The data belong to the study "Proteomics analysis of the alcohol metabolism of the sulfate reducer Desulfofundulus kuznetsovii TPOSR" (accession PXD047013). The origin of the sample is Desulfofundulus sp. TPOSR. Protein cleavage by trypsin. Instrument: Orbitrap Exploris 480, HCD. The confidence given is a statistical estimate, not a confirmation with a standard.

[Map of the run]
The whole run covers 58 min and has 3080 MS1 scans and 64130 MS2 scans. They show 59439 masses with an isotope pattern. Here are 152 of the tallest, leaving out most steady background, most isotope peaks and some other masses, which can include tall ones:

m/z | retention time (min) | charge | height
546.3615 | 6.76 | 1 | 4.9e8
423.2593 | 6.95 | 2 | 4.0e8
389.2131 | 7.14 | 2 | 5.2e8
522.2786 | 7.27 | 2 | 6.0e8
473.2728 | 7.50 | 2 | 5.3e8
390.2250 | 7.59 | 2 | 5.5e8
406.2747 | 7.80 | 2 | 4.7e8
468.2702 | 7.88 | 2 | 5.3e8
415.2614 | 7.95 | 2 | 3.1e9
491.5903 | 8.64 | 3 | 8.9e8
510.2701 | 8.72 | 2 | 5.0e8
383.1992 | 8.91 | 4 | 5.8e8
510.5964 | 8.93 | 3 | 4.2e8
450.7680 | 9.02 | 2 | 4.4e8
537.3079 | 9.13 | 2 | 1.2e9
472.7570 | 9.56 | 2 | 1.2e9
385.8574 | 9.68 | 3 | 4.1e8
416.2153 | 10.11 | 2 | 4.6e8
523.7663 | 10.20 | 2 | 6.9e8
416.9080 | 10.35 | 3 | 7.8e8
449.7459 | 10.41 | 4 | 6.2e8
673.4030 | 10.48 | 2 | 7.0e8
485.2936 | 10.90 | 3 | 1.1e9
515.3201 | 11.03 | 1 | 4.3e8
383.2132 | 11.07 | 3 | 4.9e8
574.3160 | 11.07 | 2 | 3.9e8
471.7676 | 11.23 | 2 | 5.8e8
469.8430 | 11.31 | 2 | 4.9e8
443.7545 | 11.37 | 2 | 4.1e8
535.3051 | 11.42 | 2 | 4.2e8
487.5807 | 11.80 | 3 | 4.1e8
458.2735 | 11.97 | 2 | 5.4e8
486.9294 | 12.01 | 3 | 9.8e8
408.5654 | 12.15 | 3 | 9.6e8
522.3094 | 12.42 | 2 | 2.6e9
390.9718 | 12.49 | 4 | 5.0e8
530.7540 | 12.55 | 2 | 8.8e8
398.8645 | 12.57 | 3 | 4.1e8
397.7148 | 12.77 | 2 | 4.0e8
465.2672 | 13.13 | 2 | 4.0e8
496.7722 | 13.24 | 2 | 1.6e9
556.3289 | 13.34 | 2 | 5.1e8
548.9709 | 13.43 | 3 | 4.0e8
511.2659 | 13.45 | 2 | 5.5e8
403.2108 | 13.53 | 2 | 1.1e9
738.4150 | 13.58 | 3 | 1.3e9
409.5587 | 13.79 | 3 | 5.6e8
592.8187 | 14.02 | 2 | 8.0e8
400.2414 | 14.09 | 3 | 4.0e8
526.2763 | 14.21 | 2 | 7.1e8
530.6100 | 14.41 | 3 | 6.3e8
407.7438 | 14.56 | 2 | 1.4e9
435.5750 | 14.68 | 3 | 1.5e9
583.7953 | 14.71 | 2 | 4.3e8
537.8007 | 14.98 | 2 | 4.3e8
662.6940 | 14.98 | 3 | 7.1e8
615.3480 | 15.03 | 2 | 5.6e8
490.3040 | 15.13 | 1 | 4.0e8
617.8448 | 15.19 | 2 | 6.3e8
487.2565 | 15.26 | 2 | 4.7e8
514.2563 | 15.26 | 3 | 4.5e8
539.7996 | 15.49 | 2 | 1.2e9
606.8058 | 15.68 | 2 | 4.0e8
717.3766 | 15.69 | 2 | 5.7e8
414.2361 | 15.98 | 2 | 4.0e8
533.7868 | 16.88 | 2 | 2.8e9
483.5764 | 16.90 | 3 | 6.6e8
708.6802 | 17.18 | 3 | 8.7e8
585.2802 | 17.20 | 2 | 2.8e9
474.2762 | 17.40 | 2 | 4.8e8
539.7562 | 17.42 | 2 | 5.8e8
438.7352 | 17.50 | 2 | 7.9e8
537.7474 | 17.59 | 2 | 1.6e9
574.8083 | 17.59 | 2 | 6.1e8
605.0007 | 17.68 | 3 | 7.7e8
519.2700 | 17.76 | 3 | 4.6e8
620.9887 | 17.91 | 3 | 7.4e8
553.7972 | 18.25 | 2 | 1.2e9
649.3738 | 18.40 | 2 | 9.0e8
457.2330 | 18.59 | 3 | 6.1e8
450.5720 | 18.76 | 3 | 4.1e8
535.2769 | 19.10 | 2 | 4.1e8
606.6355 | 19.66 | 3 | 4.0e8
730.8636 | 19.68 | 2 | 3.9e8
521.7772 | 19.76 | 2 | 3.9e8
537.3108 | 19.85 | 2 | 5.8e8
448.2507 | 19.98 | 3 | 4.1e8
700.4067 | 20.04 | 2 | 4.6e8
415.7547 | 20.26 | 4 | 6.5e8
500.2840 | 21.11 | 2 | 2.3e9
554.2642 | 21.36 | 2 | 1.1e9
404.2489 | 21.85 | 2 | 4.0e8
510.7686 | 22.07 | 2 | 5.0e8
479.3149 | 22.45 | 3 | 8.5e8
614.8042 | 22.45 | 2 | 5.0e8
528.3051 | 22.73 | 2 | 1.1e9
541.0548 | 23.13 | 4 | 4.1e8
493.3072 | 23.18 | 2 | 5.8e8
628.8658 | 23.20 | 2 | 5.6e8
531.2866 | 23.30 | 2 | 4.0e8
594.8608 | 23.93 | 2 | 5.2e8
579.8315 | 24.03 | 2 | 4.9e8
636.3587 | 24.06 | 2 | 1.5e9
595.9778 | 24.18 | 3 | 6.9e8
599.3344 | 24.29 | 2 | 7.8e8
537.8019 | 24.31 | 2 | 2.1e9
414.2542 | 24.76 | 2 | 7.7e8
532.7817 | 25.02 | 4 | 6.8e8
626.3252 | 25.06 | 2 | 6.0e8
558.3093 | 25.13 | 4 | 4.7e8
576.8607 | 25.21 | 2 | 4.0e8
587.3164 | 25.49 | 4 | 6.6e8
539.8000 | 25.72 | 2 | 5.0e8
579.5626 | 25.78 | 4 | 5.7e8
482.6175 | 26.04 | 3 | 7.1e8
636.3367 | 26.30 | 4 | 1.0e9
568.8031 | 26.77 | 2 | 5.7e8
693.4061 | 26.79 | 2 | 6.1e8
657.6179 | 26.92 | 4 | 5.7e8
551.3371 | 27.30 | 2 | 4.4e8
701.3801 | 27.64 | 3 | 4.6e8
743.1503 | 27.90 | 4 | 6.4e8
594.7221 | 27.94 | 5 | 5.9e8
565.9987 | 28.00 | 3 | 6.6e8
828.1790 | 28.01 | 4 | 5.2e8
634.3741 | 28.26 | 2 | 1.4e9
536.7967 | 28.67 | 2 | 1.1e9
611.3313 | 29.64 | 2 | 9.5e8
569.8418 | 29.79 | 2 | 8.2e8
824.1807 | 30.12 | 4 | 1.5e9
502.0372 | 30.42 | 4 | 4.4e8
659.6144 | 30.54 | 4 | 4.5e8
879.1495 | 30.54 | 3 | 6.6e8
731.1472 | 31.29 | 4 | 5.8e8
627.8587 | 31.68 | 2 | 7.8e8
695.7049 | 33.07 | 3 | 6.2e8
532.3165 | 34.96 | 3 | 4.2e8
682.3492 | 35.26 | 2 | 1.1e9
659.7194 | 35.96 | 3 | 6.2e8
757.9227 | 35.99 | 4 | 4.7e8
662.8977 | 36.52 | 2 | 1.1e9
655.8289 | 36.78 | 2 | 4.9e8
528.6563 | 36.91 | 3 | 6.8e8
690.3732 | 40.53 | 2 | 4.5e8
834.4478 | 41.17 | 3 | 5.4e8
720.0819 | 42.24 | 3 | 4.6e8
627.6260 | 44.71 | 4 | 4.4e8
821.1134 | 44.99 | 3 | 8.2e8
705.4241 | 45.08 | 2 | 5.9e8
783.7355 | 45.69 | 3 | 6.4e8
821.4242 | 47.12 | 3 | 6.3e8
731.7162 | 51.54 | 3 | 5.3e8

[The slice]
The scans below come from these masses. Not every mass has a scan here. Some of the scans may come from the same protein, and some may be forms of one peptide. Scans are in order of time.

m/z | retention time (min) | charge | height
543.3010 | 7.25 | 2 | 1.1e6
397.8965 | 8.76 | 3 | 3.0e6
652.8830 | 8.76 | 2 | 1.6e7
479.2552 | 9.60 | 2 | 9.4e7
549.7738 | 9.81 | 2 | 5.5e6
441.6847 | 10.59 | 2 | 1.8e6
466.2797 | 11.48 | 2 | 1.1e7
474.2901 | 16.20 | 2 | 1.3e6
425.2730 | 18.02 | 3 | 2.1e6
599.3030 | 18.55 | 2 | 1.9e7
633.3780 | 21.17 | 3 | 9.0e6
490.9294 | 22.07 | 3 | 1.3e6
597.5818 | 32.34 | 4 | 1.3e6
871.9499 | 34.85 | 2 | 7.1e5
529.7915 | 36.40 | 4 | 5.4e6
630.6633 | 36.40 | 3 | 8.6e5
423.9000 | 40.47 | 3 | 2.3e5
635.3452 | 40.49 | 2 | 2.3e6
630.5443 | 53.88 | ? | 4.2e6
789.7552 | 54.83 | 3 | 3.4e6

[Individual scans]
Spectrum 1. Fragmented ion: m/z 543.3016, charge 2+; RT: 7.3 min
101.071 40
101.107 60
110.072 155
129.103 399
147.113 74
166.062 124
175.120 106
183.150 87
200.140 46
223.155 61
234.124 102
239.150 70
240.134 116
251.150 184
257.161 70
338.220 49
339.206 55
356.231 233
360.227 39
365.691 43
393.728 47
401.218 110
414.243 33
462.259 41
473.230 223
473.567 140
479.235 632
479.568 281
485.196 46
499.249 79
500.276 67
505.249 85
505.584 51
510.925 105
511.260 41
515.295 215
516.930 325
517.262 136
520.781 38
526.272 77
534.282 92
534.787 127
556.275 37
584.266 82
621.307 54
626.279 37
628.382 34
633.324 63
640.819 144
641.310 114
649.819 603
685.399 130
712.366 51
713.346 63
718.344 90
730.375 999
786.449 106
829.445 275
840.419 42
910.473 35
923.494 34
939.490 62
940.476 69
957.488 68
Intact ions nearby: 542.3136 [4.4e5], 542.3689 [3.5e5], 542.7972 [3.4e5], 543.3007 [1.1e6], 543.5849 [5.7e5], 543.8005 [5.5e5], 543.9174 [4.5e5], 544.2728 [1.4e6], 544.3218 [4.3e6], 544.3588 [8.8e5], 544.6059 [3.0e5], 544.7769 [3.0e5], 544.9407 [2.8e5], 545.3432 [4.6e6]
Top candidate: KQVPGTDNVK (99%)
Fragment annotation:
| m/z | ion |
|---|---|
| 147.113 | y1+ |
| 360.227 | y3+ |
| 633.324 | y6+ |
| 730.375 | y7+ |
| 365.691 | y7++ |
| 829.445 | y8+ |
| 257.161 | b2+ |
| 356.231 | b3+ |
| 840.419 | b8+ |
| 939.490 | b9+ |
| 129.103 | y1-H2O+ |
| 712.366 | y7-H2O+ |
| 713.346 | y7-NH3+ |
| 940.476 | y9-NH3+ |
| 239.150 | b2-H2O+ |
| 240.134 | b2-NH3+ |
| 338.220 | b3-H2O+ |
| 339.206 | b3-NH3+ |
| 101.107 | a1+ |
| 534.787 | parent-NH3++ |
| 584.266 | internal PGTDNV |
| 101.071 | imm Q |

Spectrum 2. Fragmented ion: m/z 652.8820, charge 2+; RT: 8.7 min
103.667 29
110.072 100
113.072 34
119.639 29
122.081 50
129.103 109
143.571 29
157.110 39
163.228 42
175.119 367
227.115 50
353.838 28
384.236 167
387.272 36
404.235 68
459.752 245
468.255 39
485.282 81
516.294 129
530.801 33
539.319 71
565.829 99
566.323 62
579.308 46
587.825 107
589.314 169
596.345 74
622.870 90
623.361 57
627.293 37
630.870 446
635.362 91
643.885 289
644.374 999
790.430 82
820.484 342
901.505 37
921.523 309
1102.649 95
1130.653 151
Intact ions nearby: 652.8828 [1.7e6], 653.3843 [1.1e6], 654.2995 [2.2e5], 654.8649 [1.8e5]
Top candidate: INRTPAHQIVR (99%)
Fragment annotation:
| m/z | ion |
|---|---|
| 175.119 | y1+ |
| 387.272 | y3+ |
| 820.484 | y7+ |
| 921.523 | y8+ |
| 539.319 | y9++ |
| 596.345 | y10++ |
| 384.236 | b3+ |
| 485.282 | b4+ |
| 790.430 | b7+ |
| 459.752 | b8++ |
| 516.294 | b9++ |
| 1130.653 | b10+ |
| 565.829 | b10++ |
| 157.110 | y1-H2O+ |
| 530.801 | y9-NH3++ |
| 587.825 | y10-NH3++ |
| 468.255 | b4-NH3+ |
| 635.362 | b6-H2O+ |
| 1102.649 | a10+ |
| 643.885 | parent-H2O++ |
| 644.374 | parent-NH3++ |
| 110.072 | imm H |

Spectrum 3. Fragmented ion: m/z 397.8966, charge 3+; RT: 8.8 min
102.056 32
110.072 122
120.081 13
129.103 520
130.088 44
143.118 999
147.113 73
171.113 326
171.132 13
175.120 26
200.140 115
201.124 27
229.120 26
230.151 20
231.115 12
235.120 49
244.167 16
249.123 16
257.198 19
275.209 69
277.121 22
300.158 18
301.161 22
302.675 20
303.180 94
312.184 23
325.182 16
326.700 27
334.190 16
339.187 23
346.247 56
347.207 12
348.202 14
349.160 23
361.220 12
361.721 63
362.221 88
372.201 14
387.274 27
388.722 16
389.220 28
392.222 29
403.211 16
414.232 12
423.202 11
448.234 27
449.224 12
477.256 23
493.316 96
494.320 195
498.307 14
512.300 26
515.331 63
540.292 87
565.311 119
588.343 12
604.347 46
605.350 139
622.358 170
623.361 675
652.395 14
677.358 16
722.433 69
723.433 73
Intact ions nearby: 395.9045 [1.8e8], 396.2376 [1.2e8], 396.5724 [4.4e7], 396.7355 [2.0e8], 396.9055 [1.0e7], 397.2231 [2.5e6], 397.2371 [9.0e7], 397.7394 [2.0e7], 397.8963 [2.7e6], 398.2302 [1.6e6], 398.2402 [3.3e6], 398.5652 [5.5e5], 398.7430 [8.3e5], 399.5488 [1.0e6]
Against scan 2, the neutral mass is about 113.08 Da lighter. The two peak together, so the shorter may have broken off the longer in the ion source. Shared peaks include scan 2's y1+ and y3+. Moved by the same mass, divided by the ion's charge: that scan's b4+ to 372.201 (b3+ here), b7+ to 677.358 (b6+ here), b8++ to 403.211 (b7++ here).
Top candidate: NRTPAHQIVR (85%)
Fragment annotation:
| m/z | ion |
|---|---|
| 175.120 | y1+ |
| 387.274 | y3+ |
| 515.331 | y4+ |
| 652.395 | y5+ |
| 326.700 | y5++ |
| 723.433 | y6+ |
| 362.221 | y6++ |
| 372.201 | b3+ |
| 540.292 | b5+ |
| 677.358 | b6+ |
| 339.187 | b6++ |
| 403.211 | b7++ |
| 498.307 | y4-NH3+ |
| 512.300 | a5+ |
| 392.222 | parent-NH3+++ |
| 110.072 | imm H |

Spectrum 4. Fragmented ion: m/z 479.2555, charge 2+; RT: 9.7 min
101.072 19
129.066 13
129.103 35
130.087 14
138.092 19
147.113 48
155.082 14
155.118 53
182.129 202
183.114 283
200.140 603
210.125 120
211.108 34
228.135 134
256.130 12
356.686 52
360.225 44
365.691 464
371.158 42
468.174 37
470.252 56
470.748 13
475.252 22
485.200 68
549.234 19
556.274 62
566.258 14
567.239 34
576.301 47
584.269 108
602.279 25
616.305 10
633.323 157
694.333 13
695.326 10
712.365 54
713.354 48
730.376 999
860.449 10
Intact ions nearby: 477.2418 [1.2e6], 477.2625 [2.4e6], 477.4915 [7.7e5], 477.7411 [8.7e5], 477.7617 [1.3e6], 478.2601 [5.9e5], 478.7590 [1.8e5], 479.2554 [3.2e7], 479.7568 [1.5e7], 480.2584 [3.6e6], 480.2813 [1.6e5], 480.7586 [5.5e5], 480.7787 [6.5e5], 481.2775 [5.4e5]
Relative to scan 1, this peptide measures about 128.09 Da lighter. The peaks in common include that scan's y1+, y3+, y6+, y7+ and y7++. Moved by the same mass: that scan's b3+ to 228.135 (b2+ here).
Top candidate: QVPGTDNVK (99%)
Fragment annotation:
| m/z | ion |
|---|---|
| 147.113 | y1+ |
| 360.225 | y3+ |
| 475.252 | y4+ |
| 576.301 | y5+ |
| 633.323 | y6+ |
| 730.376 | y7+ |
| 365.691 | y7++ |
| 228.135 | b2+ |
| 129.103 | y1-H2O+ |
| 130.087 | y1-NH3+ |
| 712.365 | y7-H2O+ |
| 713.354 | y7-NH3+ |
| 356.686 | y7-H2O++ |
| 210.125 | b2-H2O+ |
| 211.108 | b2-NH3+ |
| 101.072 | a1+ |
| 200.140 | a2+ |
| 470.252 | parent-H2O++ |
| 155.082 | internal PG |
| 256.130 | internal PGT |
| 371.158 | internal PGTD |
| 485.200 | internal PGTDN |
| 584.269 | internal PGTDNV |

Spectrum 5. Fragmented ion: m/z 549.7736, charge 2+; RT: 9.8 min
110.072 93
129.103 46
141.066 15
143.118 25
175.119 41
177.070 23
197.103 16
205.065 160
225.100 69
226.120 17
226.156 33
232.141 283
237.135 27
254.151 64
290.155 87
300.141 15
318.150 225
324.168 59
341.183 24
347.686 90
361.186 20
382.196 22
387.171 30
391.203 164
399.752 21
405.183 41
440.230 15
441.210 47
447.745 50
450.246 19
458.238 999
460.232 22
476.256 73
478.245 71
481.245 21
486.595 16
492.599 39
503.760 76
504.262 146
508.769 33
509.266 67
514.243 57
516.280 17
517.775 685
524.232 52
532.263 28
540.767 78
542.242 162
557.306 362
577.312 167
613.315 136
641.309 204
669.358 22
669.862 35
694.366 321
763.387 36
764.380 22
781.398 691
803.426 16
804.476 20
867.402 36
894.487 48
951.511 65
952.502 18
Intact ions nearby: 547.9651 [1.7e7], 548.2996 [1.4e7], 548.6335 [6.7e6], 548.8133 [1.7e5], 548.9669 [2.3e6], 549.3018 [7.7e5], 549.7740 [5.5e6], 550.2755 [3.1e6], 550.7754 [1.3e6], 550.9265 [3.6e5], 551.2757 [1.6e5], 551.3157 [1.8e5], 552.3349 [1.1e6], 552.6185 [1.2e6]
Top candidate: M[Oxidation]GISHVPEGR (99%)
Fragment annotation:
| m/z | ion |
|---|---|
| 175.119 | y1+ |
| 232.141 | y2+ |
| 361.186 | y3+ |
| 458.238 | y4+ |
| 557.306 | y5+ |
| 694.366 | y6+ |
| 347.686 | y6++ |
| 781.398 | y7+ |
| 391.203 | y7++ |
| 894.487 | y8+ |
| 447.745 | y8++ |
| 951.511 | y9+ |
| 476.256 | y9++ |
| 205.065 | b2+ |
| 318.150 | b3+ |
| 405.183 | b4+ |
| 542.242 | b5+ |
| 641.309 | b6+ |
| 867.402 | b8+ |
| 440.230 | y4-H2O+ |
| 441.210 | y4-NH3+ |
| 763.387 | y7-H2O+ |
| 382.196 | y7-H2O++ |
| 141.066 | b2-CH4SO+ |
| 254.151 | b3-CH4SO+ |
| 300.141 | b3-H2O+ |
| 341.183 | b4-CH4SO+ |
| 387.171 | b4-H2O+ |
| 478.245 | b5-CH4SO+ |
| 524.232 | b5-H2O+ |
| 577.312 | b6-CH4SO+ |
| 177.070 | a2+ |
| 290.155 | a3+ |
| 514.243 | a5+ |
| 613.315 | a6+ |
| 517.775 | parent-CH4SO++ |
| 540.767 | parent-H2O++ |
| 197.103 | internal SH-CO |
| 225.100 | internal SH |
| 237.135 | internal HV |
| 324.168 | internal SHV |
| 110.072 | imm H |

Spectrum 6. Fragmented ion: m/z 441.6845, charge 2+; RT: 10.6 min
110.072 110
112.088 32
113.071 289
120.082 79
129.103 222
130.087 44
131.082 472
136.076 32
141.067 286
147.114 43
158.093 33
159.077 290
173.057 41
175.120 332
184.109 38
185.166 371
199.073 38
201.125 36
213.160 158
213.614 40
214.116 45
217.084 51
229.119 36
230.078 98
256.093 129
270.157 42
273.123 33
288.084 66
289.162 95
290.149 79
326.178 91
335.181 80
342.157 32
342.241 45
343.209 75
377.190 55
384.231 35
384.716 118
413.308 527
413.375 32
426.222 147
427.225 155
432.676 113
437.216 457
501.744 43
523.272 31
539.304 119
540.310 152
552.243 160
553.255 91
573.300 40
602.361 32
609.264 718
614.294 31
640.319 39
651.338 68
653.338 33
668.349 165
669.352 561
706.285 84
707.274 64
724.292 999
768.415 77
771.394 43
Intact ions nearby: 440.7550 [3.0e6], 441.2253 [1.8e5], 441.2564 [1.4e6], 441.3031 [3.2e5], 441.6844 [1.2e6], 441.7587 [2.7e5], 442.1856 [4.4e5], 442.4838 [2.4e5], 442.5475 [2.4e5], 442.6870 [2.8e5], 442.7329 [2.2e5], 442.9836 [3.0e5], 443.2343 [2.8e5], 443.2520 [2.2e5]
Top candidate: GTDGDFDR (99%)
Fragment annotation:
| m/z | ion |
|---|---|
| 175.120 | y1+ |
| 290.149 | y2+ |
| 437.216 | y3+ |
| 552.243 | y4+ |
| 609.264 | y5+ |
| 724.292 | y6+ |
| 159.077 | b2+ |
| 158.093 | y1-NH3+ |
| 273.123 | y2-NH3+ |
| 706.285 | y6-H2O+ |
| 141.067 | b2-H2O+ |
| 256.093 | b3-H2O+ |
| 131.082 | a2+ |
| 432.676 | parent-H2O++ |
| 173.057 | internal DG |
| 199.073 | internal TD-H2O |
| 217.084 | internal TD |
| 288.084 | internal DGD |
| 112.088 | imm R-NH3 |
| 120.082 | imm F |

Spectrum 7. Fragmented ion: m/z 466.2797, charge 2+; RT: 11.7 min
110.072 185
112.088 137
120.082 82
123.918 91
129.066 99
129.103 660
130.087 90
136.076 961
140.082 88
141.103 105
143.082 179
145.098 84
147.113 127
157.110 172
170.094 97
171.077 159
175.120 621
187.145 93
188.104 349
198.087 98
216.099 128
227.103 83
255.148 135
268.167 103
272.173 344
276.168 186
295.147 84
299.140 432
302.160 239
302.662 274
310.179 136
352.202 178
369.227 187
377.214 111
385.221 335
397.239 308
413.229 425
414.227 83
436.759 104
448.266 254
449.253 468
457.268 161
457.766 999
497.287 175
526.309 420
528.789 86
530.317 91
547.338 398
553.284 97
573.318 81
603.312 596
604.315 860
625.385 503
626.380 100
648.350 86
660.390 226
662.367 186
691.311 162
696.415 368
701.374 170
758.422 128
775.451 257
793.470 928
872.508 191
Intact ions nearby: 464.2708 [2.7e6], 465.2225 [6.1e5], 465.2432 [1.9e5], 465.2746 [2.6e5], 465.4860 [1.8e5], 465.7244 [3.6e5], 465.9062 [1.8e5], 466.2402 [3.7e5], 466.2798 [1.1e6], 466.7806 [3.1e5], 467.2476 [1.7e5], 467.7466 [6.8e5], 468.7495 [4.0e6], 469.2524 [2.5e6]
Top candidate: RLDFKPR (95%)
Fragment annotation:
| m/z | ion |
|---|---|
| 175.120 | y1+ |
| 272.173 | y2+ |
| 547.338 | y4+ |
| 662.367 | y5+ |
| 775.451 | y6+ |
| 385.221 | b3+ |
| 660.390 | b5+ |
| 157.110 | y1-H2O+ |
| 255.148 | y2-NH3+ |
| 530.317 | y4-NH3+ |
| 758.422 | y6-NH3+ |
| 457.766 | parent-NH3++ |
| 112.088 | imm R-NH3 |
| 120.082 | imm F |
Further peaks fit a co-eluting peptide: NTGDNTPAVIHTR/3 at m/z 465.91, with b2+ 216.099, y2+ 276.168, y3+ 413.229, y4+ 526.309, y5+ 625.385, y6+ 696.415, y7+ 793.470

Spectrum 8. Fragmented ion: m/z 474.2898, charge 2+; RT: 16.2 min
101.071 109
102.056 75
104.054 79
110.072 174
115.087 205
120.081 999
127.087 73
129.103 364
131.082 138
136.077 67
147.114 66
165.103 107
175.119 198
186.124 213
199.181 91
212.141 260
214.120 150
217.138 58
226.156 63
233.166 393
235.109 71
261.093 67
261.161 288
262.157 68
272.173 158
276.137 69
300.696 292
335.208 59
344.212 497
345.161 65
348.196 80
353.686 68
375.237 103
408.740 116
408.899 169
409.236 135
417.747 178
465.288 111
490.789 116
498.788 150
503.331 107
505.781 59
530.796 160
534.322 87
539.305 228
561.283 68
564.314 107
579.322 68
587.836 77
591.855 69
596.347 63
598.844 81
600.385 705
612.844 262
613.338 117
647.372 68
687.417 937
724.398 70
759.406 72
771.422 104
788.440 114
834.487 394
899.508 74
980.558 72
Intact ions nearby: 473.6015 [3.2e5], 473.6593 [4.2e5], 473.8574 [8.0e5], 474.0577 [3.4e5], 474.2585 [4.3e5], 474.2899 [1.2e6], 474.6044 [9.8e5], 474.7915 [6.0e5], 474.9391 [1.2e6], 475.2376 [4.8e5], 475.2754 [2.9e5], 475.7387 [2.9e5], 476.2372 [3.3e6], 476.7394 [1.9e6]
Top candidate: IFSPKLSR (99%)
Fragment annotation:
| m/z | ion |
|---|---|
| 175.119 | y1+ |
| 375.237 | y3+ |
| 503.331 | y4+ |
| 600.385 | y5+ |
| 300.696 | y5++ |
| 687.417 | y6+ |
| 344.212 | y6++ |
| 834.487 | y7+ |
| 417.747 | y7++ |
| 261.161 | b2+ |
| 348.196 | b3+ |
| 408.740 | y7-H2O++ |
| 409.236 | y7-NH3++ |
| 233.166 | a2+ |
| 465.288 | parent-H2O++ |
| 226.156 | internal PK |
| 235.109 | internal FS |
| 120.081 | imm F |

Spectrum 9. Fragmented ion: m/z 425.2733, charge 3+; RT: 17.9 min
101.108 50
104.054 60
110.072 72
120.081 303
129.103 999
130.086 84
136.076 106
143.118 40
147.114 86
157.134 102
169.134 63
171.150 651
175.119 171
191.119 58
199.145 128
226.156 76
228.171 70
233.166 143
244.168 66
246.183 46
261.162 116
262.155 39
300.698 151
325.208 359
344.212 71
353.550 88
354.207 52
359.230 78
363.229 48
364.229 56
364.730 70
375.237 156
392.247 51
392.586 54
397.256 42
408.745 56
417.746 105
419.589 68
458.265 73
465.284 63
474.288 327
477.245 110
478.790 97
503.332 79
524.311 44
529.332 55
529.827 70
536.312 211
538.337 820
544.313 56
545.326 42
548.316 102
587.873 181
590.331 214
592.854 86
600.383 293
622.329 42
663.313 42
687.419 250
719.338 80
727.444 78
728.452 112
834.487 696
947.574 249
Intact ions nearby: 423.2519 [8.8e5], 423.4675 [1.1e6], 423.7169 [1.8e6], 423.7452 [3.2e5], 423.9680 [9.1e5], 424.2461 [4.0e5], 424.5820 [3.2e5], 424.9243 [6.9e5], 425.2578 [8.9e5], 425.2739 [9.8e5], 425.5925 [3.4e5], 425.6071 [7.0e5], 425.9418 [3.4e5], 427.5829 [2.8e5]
Relative to scan 8, the neutral mass is about 326.23 Da heavier. Recurring here: scan 8's y3+, y4+, y5+, y5++, y6+, y6++, y7+ and y7++.
Top candidate: VVKIFSPKLSR (99%)
Fragment annotation:
| m/z | ion |
|---|---|
| 175.119 | y1+ |
| 262.155 | y2+ |
| 375.237 | y3+ |
| 503.332 | y4+ |
| 600.383 | y5+ |
| 300.698 | y5++ |
| 687.419 | y6+ |
| 344.212 | y6++ |
| 834.487 | y7+ |
| 417.746 | y7++ |
| 947.574 | y8+ |
| 474.288 | y8++ |
| 538.337 | y9++ |
| 359.230 | y9+++ |
| 587.873 | y10++ |
| 199.145 | b2+ |
| 408.745 | y7-H2O++ |
| 465.284 | y8-H2O++ |
| 529.332 | y9-H2O++ |
| 529.827 | y9-NH3++ |
| 171.150 | a2+ |
| 226.156 | internal PK |
| 228.171 | internal VK |
| 233.166 | internal IF-CO |
| 261.162 | internal IF |
| 101.108 | imm K |
| 120.081 | imm F |

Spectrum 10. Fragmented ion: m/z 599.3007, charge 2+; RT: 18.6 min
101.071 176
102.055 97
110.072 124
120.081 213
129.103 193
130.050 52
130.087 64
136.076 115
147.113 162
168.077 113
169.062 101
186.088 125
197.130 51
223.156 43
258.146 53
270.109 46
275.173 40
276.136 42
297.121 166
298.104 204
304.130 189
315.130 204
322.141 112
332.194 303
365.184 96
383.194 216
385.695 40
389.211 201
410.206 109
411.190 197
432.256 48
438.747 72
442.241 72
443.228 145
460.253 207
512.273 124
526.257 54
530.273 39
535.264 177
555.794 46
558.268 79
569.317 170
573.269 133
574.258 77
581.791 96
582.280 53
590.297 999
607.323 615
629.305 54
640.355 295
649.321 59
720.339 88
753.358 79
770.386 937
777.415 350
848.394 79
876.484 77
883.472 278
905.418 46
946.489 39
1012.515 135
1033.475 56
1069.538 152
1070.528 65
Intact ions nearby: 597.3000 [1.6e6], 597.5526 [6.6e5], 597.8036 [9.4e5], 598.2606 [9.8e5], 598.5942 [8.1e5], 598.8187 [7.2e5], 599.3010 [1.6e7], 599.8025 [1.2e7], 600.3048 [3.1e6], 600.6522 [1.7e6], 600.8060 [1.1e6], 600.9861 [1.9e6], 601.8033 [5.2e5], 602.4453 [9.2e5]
Top candidate: QGEIYFQGQK (99%)
Fragment annotation:
| m/z | ion |
|---|---|
| 147.113 | y1+ |
| 275.173 | y2+ |
| 332.194 | y3+ |
| 460.253 | y4+ |
| 607.323 | y5+ |
| 770.386 | y6+ |
| 385.695 | y6++ |
| 883.472 | y7+ |
| 442.241 | y7++ |
| 1012.515 | y8+ |
| 1069.538 | y9+ |
| 186.088 | b2+ |
| 315.130 | b3+ |
| 129.103 | y1-H2O+ |
| 130.087 | y1-NH3+ |
| 258.146 | y2-NH3+ |
| 443.228 | y4-NH3+ |
| 753.358 | y6-NH3+ |
| 168.077 | b2-H2O+ |
| 169.062 | b2-NH3+ |
| 297.121 | b3-H2O+ |
| 298.104 | b3-NH3+ |
| 410.206 | b4-H2O+ |
| 411.190 | b4-NH3+ |
| 573.269 | b5-H2O+ |
| 574.258 | b5-NH3+ |
| 720.339 | b6-H2O+ |
| 848.394 | b7-H2O+ |
| 905.418 | b8-H2O+ |
| 1033.475 | b9-H2O+ |
| 101.071 | a1+ |
| 590.297 | parent-H2O++ |
| 276.136 | internal FQ |
| 102.055 | imm E |
| 120.081 | imm F |
| 136.076 | imm Y |

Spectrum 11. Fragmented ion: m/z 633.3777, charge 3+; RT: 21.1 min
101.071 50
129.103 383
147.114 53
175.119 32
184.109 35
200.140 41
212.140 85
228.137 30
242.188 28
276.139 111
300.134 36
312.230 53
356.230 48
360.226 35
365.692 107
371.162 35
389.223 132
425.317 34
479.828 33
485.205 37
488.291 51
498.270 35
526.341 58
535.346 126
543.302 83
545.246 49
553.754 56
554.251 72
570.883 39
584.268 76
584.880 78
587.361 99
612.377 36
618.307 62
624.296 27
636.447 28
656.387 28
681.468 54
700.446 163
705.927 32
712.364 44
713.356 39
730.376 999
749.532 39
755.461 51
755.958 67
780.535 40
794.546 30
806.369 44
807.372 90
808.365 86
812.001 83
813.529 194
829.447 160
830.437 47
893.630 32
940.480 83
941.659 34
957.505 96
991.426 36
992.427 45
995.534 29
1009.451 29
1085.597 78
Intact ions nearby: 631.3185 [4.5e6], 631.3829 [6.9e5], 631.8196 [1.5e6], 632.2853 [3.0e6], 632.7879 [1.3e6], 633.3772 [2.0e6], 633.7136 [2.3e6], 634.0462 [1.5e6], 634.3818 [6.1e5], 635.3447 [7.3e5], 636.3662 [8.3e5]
Top candidate: MRIVVLVKQVPGTDNVK via the M+2 peak (90%)
Fragment annotation:
| m/z | ion |
|---|---|
| 147.114 | y1+ |
| 360.226 | y3+ |
| 730.376 | y7+ |
| 365.692 | y7++ |
| 829.447 | y8+ |
| 957.505 | y9+ |
| 1085.597 | y10+ |
| 543.302 | y10++ |
| 129.103 | y1-H2O+ |
| 712.364 | y7-H2O+ |
| 713.356 | y7-NH3+ |
| 940.480 | y9-NH3+ |
| 312.230 | internal IVV |
| 356.230 | internal VKQ |
| 425.317 | internal IVVL |
| 485.205 | internal PGTDN |
| 584.268 | internal PGTDNV |
| 101.071 | imm Q |

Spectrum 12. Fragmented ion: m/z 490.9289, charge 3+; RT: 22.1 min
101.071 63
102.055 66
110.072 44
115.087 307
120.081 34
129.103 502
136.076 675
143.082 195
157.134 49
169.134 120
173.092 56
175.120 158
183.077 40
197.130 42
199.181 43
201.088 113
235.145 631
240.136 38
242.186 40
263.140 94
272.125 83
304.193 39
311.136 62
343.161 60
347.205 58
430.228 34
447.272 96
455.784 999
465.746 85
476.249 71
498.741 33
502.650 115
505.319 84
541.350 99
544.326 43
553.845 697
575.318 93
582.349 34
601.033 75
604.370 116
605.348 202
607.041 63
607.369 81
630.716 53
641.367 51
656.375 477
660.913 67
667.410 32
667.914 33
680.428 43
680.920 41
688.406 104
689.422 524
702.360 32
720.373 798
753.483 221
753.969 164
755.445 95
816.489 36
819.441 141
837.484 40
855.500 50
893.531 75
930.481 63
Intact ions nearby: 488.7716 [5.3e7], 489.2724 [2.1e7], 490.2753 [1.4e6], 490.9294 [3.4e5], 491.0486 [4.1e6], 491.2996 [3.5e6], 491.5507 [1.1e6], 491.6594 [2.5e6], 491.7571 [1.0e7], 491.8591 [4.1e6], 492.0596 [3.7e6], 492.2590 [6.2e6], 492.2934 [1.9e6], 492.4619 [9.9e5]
Top candidate: EAQVIAGDYHLVR (90%)
Fragment annotation:
| m/z | ion |
|---|---|
| 175.120 | y1+ |
| 430.228 | y7++ |
| 930.481 | y8+ |
| 465.746 | y8++ |
| 201.088 | b2+ |
| 183.077 | b2-H2O+ |
| 311.136 | b3-H2O+ |
| 102.055 | a1+ |
| 173.092 | a2+ |
| 101.071 | imm Q |
| 110.072 | imm H |
| 136.076 | imm Y |
Further peaks fit a co-eluting peptide: AAEAIKGLTPVPIRGQIAR/4 at m/z 491.05, with b2+ 143.082, b3+ 272.125, b4+ 343.161, y5+ 544.326, b7+ 641.367, b9+ 855.500

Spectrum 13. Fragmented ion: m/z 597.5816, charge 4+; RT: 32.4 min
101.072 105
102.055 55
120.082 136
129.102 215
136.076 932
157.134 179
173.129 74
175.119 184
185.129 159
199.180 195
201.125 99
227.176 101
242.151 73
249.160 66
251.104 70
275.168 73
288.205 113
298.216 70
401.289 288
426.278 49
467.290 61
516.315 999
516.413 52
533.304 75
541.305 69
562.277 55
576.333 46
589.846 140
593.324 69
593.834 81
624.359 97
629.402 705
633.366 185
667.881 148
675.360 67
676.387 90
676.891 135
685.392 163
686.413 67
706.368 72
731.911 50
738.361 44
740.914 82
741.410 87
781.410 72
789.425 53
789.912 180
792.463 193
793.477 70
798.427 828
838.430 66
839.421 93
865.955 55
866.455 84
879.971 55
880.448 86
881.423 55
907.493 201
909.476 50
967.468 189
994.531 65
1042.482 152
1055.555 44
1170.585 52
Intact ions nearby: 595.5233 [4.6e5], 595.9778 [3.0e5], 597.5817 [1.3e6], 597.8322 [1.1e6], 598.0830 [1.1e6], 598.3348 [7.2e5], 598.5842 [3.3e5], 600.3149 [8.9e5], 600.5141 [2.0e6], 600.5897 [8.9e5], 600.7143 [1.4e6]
Top candidate: ALLQKPREEISSQDYLDLLR (99%)
Fragment annotation:
| m/z | ion |
|---|---|
| 175.119 | y1+ |
| 288.205 | y2+ |
| 401.289 | y3+ |
| 516.315 | y4+ |
| 629.402 | y5+ |
| 792.463 | y6+ |
| 907.493 | y7+ |
| 185.129 | b2+ |
| 298.216 | b3+ |
| 426.278 | b4+ |
| 533.304 | b9++ |
| 589.846 | b10++ |
| 633.366 | b11++ |
| 676.891 | b12++ |
| 740.914 | b13++ |
| 798.427 | b14++ |
| 879.971 | b15++ |
| 624.359 | b11-H2O++ |
| 667.881 | b12-H2O++ |
| 731.911 | b13-H2O++ |
| 789.425 | b14-H2O++ |
| 789.912 | b14-NH3++ |
| 157.134 | a2+ |
| 593.324 | parent-NH3++++ |
| 173.129 | internal IS-CO |
| 199.180 | internal LL-CO |
| 201.125 | internal IS |
| 227.176 | internal LL |
| 242.151 | internal LQ |
| 101.072 | imm Q |
| 102.055 | imm E |
| 136.076 | imm Y |
| 741.410 | b13++ isotope |

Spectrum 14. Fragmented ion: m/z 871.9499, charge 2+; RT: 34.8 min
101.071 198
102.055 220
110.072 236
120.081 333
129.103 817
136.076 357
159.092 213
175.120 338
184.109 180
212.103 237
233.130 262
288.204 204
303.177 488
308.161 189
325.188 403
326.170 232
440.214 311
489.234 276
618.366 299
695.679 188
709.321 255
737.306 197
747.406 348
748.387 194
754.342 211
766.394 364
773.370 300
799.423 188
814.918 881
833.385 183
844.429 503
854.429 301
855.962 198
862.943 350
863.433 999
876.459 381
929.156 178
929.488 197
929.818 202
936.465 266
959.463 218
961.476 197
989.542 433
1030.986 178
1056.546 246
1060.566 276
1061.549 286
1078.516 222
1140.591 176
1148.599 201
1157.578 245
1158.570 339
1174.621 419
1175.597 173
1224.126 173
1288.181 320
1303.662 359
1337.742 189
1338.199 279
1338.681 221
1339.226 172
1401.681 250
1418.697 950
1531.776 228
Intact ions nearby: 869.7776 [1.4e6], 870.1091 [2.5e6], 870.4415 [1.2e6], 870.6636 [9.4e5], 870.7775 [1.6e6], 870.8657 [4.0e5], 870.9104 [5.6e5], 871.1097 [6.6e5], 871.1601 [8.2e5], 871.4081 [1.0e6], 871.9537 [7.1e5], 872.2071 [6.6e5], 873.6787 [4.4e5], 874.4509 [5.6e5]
Top candidate: NPLDENALEEAMRLK (90%)
Fragment annotation:
| m/z | ion |
|---|---|
| 618.366 | y5+ |
| 747.406 | y6+ |
| 876.459 | y7+ |
| 989.542 | y8+ |
| 1060.566 | y9+ |
| 1174.621 | y10+ |
| 1303.662 | y11+ |
| 1418.697 | y12+ |
| 1531.776 | y13+ |
| 766.394 | y13++ |
| 814.918 | y14++ |
| 212.103 | b2+ |
| 325.188 | b3+ |
| 440.214 | b4+ |
| 754.342 | b7+ |
| 129.103 | y1-H2O+ |
| 1157.578 | y10-NH3+ |
| 1401.681 | y12-NH3+ |
| 308.161 | b3-NH3+ |
| 737.306 | b7-NH3+ |
| 184.109 | a2+ |
| 862.943 | parent-H2O++ |
| 863.433 | parent-NH3++ |
| 326.170 | internal PLD |
| 102.055 | imm E |

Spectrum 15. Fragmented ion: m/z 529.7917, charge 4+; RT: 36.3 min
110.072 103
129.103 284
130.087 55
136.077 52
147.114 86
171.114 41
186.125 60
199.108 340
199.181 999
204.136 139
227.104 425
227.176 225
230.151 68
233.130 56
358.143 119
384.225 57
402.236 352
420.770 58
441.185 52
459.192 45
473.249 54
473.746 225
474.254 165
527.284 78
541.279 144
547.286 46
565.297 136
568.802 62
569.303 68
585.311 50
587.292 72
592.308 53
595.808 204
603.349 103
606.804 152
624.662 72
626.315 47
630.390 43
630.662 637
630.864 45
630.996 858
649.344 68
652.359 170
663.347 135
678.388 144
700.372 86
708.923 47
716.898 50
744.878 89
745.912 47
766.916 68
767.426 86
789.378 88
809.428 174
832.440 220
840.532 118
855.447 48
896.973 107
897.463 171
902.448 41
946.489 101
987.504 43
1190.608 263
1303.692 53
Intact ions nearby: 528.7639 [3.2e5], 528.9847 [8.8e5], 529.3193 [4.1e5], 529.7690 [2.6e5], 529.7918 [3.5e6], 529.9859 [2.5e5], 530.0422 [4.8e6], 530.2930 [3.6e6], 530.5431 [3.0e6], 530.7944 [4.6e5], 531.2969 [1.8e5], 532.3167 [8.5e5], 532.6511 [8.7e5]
Top candidate: LLPEMTKLPFHMLYPTGK (99%)
Fragment annotation:
| m/z | ion |
|---|---|
| 147.114 | y1+ |
| 204.136 | y2+ |
| 402.236 | y4+ |
| 565.297 | y5+ |
| 678.388 | y6+ |
| 809.428 | y7+ |
| 946.489 | y8+ |
| 473.746 | y8++ |
| 547.286 | y9++ |
| 1190.608 | y10+ |
| 595.808 | y10++ |
| 1303.692 | y11+ |
| 652.359 | y11++ |
| 766.916 | y13++ |
| 832.440 | y14++ |
| 896.973 | y15++ |
| 630.662 | y16+++ |
| 473.249 | y16++++ |
| 227.176 | b2+ |
| 129.103 | y1-H2O+ |
| 130.087 | y1-NH3+ |
| 186.125 | y2-H2O+ |
| 384.225 | y4-H2O+ |
| 587.292 | y10-NH3++ |
| 767.426 | b13-H2O++ |
| 199.181 | a2+ |
| 171.114 | internal PT-CO |
| 199.108 | internal PT |
| 227.104 | internal PE |
| 230.151 | internal TK |
| 358.143 | internal PEM |
| 459.192 | internal PEMT |
| 626.315 | internal PFHML |
| 700.372 | internal PEMTKL |
| 789.378 | internal PFHMLY |
| 110.072 | imm H |
| 136.077 | imm Y |
| 630.996 | y16+++ isotope |

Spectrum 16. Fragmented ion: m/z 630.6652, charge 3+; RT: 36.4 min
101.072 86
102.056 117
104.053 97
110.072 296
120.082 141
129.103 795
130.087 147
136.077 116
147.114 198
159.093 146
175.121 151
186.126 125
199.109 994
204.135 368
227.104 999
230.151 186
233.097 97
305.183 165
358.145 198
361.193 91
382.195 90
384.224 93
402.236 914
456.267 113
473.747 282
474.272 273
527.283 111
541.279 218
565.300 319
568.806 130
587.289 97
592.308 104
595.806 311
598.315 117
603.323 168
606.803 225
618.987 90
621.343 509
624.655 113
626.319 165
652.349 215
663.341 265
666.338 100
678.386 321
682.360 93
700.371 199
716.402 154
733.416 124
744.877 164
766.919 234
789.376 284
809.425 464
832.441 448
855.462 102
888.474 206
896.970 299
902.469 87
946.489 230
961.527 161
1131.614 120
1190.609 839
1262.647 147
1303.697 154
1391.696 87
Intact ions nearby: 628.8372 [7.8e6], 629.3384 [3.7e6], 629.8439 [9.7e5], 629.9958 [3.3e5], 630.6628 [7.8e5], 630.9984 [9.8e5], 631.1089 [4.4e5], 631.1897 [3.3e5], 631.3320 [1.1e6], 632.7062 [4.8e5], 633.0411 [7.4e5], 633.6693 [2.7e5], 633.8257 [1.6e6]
Relative to scan 15, this peptide measures about 226.16 Da lighter. The two peak together, so the shorter may have broken off the longer in the ion source. Recurring here: scan 15's y8++, y10+, y10++, y11+, y11++, y13++, y14++ and y15++.
Top candidate: PEMTKLPFHMLYPTGK (99%)
Fragment annotation:
| m/z | ion |
|---|---|
| 147.114 | y1+ |
| 204.135 | y2+ |
| 305.183 | y3+ |
| 402.236 | y4+ |
| 565.300 | y5+ |
| 678.386 | y6+ |
| 809.425 | y7+ |
| 946.489 | y8+ |
| 473.747 | y8++ |
| 1190.609 | y10+ |
| 595.806 | y10++ |
| 1303.697 | y11+ |
| 652.349 | y11++ |
| 716.402 | y12++ |
| 766.919 | y13++ |
| 832.441 | y14++ |
| 896.970 | y15++ |
| 598.315 | y15+++ |
| 227.104 | b2+ |
| 358.145 | b3+ |
| 587.289 | b5+ |
| 700.371 | b6+ |
| 541.279 | b9++ |
| 606.803 | b10++ |
| 663.341 | b11++ |
| 744.877 | b12++ |
| 129.103 | y1-H2O+ |
| 130.087 | y1-NH3+ |
| 186.126 | y2-H2O+ |
| 384.224 | y4-H2O+ |
| 682.360 | b6-H2O+ |
| 199.109 | a2+ |
| 624.655 | parent-H2O+++ |
| 230.151 | internal TK |
| 233.097 | internal MT |
| 361.193 | internal MTK |
| 382.195 | internal HML |
| 626.319 | internal PFHML |
| 789.376 | internal PFHMLY |
| 102.056 | imm E |
| 104.053 | imm M |
| 110.072 | imm H |
| 120.082 | imm F |
| 136.077 | imm Y |

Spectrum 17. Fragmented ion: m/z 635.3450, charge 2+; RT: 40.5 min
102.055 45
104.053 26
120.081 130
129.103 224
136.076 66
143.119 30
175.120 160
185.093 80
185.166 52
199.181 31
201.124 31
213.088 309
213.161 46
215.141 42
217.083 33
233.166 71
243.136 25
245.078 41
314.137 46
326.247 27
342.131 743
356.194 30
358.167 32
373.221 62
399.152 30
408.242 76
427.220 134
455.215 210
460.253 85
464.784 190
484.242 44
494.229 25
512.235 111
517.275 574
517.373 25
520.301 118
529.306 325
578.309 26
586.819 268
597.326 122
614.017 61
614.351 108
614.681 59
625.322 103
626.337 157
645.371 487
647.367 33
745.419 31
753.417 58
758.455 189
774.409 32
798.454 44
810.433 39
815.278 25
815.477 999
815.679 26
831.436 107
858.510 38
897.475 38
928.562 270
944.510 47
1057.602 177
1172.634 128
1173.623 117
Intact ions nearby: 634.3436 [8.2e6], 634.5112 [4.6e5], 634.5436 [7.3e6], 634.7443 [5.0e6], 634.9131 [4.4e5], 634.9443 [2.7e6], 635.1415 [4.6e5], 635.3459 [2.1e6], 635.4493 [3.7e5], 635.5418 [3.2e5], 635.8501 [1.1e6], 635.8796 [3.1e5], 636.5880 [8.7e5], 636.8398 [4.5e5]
Top candidate: PEEVGLKGSPTR (99%)
Fragment annotation:
| m/z | ion |
|---|---|
| 175.120 | y1+ |
| 373.221 | y3+ |
| 460.253 | y4+ |
| 517.275 | y5+ |
| 645.371 | y6+ |
| 758.455 | y7+ |
| 815.477 | y8+ |
| 408.242 | y8++ |
| 1172.634 | y11+ |
| 586.819 | y11++ |
| 455.215 | b4+ |
| 512.235 | b5+ |
| 625.322 | b6+ |
| 753.417 | b7+ |
| 810.433 | b8+ |
| 897.475 | b9+ |
| 356.194 | y3-NH3+ |
| 798.454 | y8-NH3+ |
| 578.309 | y11-NH3++ |
| 494.229 | b5-H2O+ |
| 427.220 | a4+ |
| 484.242 | a5+ |
| 597.326 | a6+ |
| 626.337 | parent-H2O++ |
| 185.093 | internal SP |
| 102.055 | imm E |

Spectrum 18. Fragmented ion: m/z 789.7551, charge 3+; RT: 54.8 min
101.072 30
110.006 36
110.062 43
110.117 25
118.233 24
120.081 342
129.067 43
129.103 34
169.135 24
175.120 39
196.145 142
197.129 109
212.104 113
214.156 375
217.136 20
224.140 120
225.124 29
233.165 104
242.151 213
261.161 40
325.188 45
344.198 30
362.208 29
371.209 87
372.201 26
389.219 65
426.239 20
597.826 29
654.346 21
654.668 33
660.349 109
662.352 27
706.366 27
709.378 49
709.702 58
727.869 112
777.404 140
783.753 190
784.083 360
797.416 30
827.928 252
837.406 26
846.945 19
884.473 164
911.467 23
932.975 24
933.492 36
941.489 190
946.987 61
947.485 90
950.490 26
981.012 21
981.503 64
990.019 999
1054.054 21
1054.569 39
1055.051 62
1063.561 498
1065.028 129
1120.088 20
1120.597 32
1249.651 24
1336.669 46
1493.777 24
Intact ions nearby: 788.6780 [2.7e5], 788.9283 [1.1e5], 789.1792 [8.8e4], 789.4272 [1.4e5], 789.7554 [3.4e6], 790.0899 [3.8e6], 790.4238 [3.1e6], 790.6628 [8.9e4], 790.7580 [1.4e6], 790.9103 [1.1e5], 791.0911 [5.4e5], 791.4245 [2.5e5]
Top candidate: QIFPNLTVMENLLMGAYTRR (99%)
Fragment annotation:
| m/z | ion |
|---|---|
| 175.120 | y1+ |
| 597.826 | y10++ |
| 662.352 | y11++ |
| 727.869 | y12++ |
| 777.404 | y13++ |
| 827.928 | y14++ |
| 884.473 | y15++ |
| 941.489 | y16++ |
| 990.019 | y17++ |
| 660.349 | y17+++ |
| 1063.561 | y18++ |
| 1120.088 | y19++ |
| 242.151 | b2+ |
| 389.219 | b3+ |
| 706.366 | y6-NH3+ |
| 837.406 | y7-NH3+ |
| 950.490 | y8-NH3+ |
| 932.975 | y16-NH3++ |
| 981.012 | y17-H2O++ |
| 981.503 | y17-NH3++ |
| 1055.051 | y18-NH3++ |
| 224.140 | b2-H2O+ |
| 225.124 | b2-NH3+ |
| 371.209 | b3-H2O+ |
| 797.416 | b7-NH3+ |
| 101.072 | a1+ |
| 214.156 | a2+ |
| 783.753 | parent-H2O+++ |
| 784.083 | parent-NH3+++ |
| 129.067 | internal GA |
| 212.104 | internal PN |
| 233.165 | internal IF-CO |
| 261.161 | internal IF |
| 325.188 | internal PNL |
| 426.239 | internal PNLT |
| 120.081 | imm F |
| 1120.597 | y19++ isotope |

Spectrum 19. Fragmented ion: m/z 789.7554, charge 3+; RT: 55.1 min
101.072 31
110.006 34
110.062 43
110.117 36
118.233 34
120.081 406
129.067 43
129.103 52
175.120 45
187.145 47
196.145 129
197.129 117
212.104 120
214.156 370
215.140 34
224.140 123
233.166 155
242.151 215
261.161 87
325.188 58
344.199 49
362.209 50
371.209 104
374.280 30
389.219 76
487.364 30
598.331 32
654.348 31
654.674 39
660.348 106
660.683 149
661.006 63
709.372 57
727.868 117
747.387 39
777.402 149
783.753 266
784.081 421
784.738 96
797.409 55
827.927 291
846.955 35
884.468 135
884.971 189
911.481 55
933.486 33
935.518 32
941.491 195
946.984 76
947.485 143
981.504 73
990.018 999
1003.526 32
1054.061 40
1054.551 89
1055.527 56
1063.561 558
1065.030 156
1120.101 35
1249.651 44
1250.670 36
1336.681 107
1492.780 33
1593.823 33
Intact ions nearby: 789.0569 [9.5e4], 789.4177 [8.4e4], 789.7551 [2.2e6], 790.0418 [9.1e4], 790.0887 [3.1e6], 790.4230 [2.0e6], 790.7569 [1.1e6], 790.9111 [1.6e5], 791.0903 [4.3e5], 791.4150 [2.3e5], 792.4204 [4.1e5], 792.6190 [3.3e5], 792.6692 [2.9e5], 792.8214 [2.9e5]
The same precursor as scan 18 and at about the same time. The peaks in common include scan 18's y13++, y14++, y15++, y16++, y17++, y17+++, y18++ and y19++.
Top candidate: QIFPNLTVMENLLMGAYTRR (90%)
Fragment annotation:
| m/z | ion |
|---|---|
| 175.120 | y1+ |
| 727.868 | y12++ |
| 777.402 | y13++ |
| 827.927 | y14++ |
| 884.468 | y15++ |
| 941.491 | y16++ |
| 990.018 | y17++ |
| 660.348 | y17+++ |
| 1063.561 | y18++ |
| 709.372 | y18+++ |
| 1120.101 | y19++ |
| 242.151 | b2+ |
| 389.219 | b3+ |
| 981.504 | y17-NH3++ |
| 1054.551 | y18-H2O++ |
| 224.140 | b2-H2O+ |
| 371.209 | b3-H2O+ |
| 101.072 | a1+ |
| 214.156 | a2+ |
| 783.753 | parent-H2O+++ |
| 784.081 | parent-NH3+++ |
| 129.067 | internal GA |
| 187.145 | internal LT-CO |
| 197.129 | internal LT-H2O |
| 212.104 | internal PN |
| 215.140 | internal LT |
| 233.166 | internal IF-CO |
| 261.161 | internal IF |
| 325.188 | internal PNL |
| 120.081 | imm F |
| 660.683 | y17+++ isotope |
| 884.971 | y15++ isotope |

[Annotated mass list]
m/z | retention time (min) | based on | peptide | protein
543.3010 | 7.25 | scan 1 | KQVPGTDNVK | Electron transfer flavoprotein small subunit (A0A6N7IS37)
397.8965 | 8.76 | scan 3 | NRTPAHQIVR | Amino acid/amide ABC transporter ATP-binding protein 2, HAAT family (A0A1M6DIN8)
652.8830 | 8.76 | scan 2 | INRTPAHQIVR | Amino acid/amide ABC transporter ATP-binding protein 2, HAAT family (A0A1M6DIN8)
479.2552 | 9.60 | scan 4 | QVPGTDNVK | Electron transfer flavoprotein small subunit (A0A6N7IS37)
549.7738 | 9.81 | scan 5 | M[Oxidation]GISHVPEGR | Amino acid/amide ABC transporter ATP-binding protein 2, HAAT family (A0A1M6DIN8)
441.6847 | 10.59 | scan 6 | GTDGDFDR | Quinate 5-dehydrogenase (A0A1M6J0P5)
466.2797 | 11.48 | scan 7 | RLDFKPR | Quinate 5-dehydrogenase (A0A1M6J0P5)
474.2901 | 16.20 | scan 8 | IFSPKLSR | Electron transfer flavoprotein small subunit (A0A6N7IS37)
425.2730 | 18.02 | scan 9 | VVKIFSPKLSR | Electron transfer flavoprotein small subunit (A0A6N7IS37)
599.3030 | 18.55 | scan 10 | QGEIYFQGQK | Amino acid/amide ABC transporter ATP-binding protein 2, HAAT family (A0A1M6DIN8)
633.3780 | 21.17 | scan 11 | MRIVVLVKQVPGTDNVK via the M+2 peak | Electron transfer flavoprotein small subunit (A0A6N7IS37)
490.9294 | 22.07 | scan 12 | EAQVIAGDYHLVR | Quinate 5-dehydrogenase (A0A1M6J0P5)
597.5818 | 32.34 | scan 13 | ALLQKPREEISSQDYLDLLR | Quinate 5-dehydrogenase (A0A1M6J0P5)
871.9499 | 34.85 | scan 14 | NPLDENALEEAMRLK | Electron transfer flavoprotein small subunit (A0A6N7IS37)
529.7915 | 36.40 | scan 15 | LLPEMTKLPFHMLYPTGK | Quinate 5-dehydrogenase (A0A1M6J0P5)
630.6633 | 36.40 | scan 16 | PEMTKLPFHMLYPTGK | Quinate 5-dehydrogenase (A0A1M6J0P5)
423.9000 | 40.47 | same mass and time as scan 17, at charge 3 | PEEVGLKGSPTR | Electron transfer flavoprotein small subunit (A0A6N7IS37)
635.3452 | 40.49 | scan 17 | PEEVGLKGSPTR | Electron transfer flavoprotein small subunit (A0A6N7IS37)
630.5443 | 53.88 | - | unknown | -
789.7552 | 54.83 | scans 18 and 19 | QIFPNLTVMENLLMGAYTRR | Amino acid/amide ABC transporter ATP-binding protein 2, HAAT family (A0A1M6DIN8)

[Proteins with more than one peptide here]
- Scans 1, 4, 8, 9, 11, 14 and 17: 7 peptides of Electron transfer flavoprotein small subunit (GFC01_11555, A0A6N7IS37, Desulfofundulus thermobenzoicus). These scans cover residues 1-17, 35-49 and 213-235 of its 262 residues.
- Scans 2, 3, 5, 10, 18 and 19: 5 peptides of Amino acid/amide ABC transporter ATP-binding protein 2, HAAT family (SAMN02745219_00933, A0A1M6DIN8, Desulfofundulus thermosubterraneus). These scans cover residues 56-106 of its 240 residues.
- Scans 6, 7, 12, 13, 15 and 16: 6 peptides of Quinate 5-dehydrogenase (SAMN02745219_02477, A0A1M6J0P5, Desulfofundulus thermosubterraneus). These scans cover residues 33-40, 169-186, 205-217 and 272-298 of its 303 residues.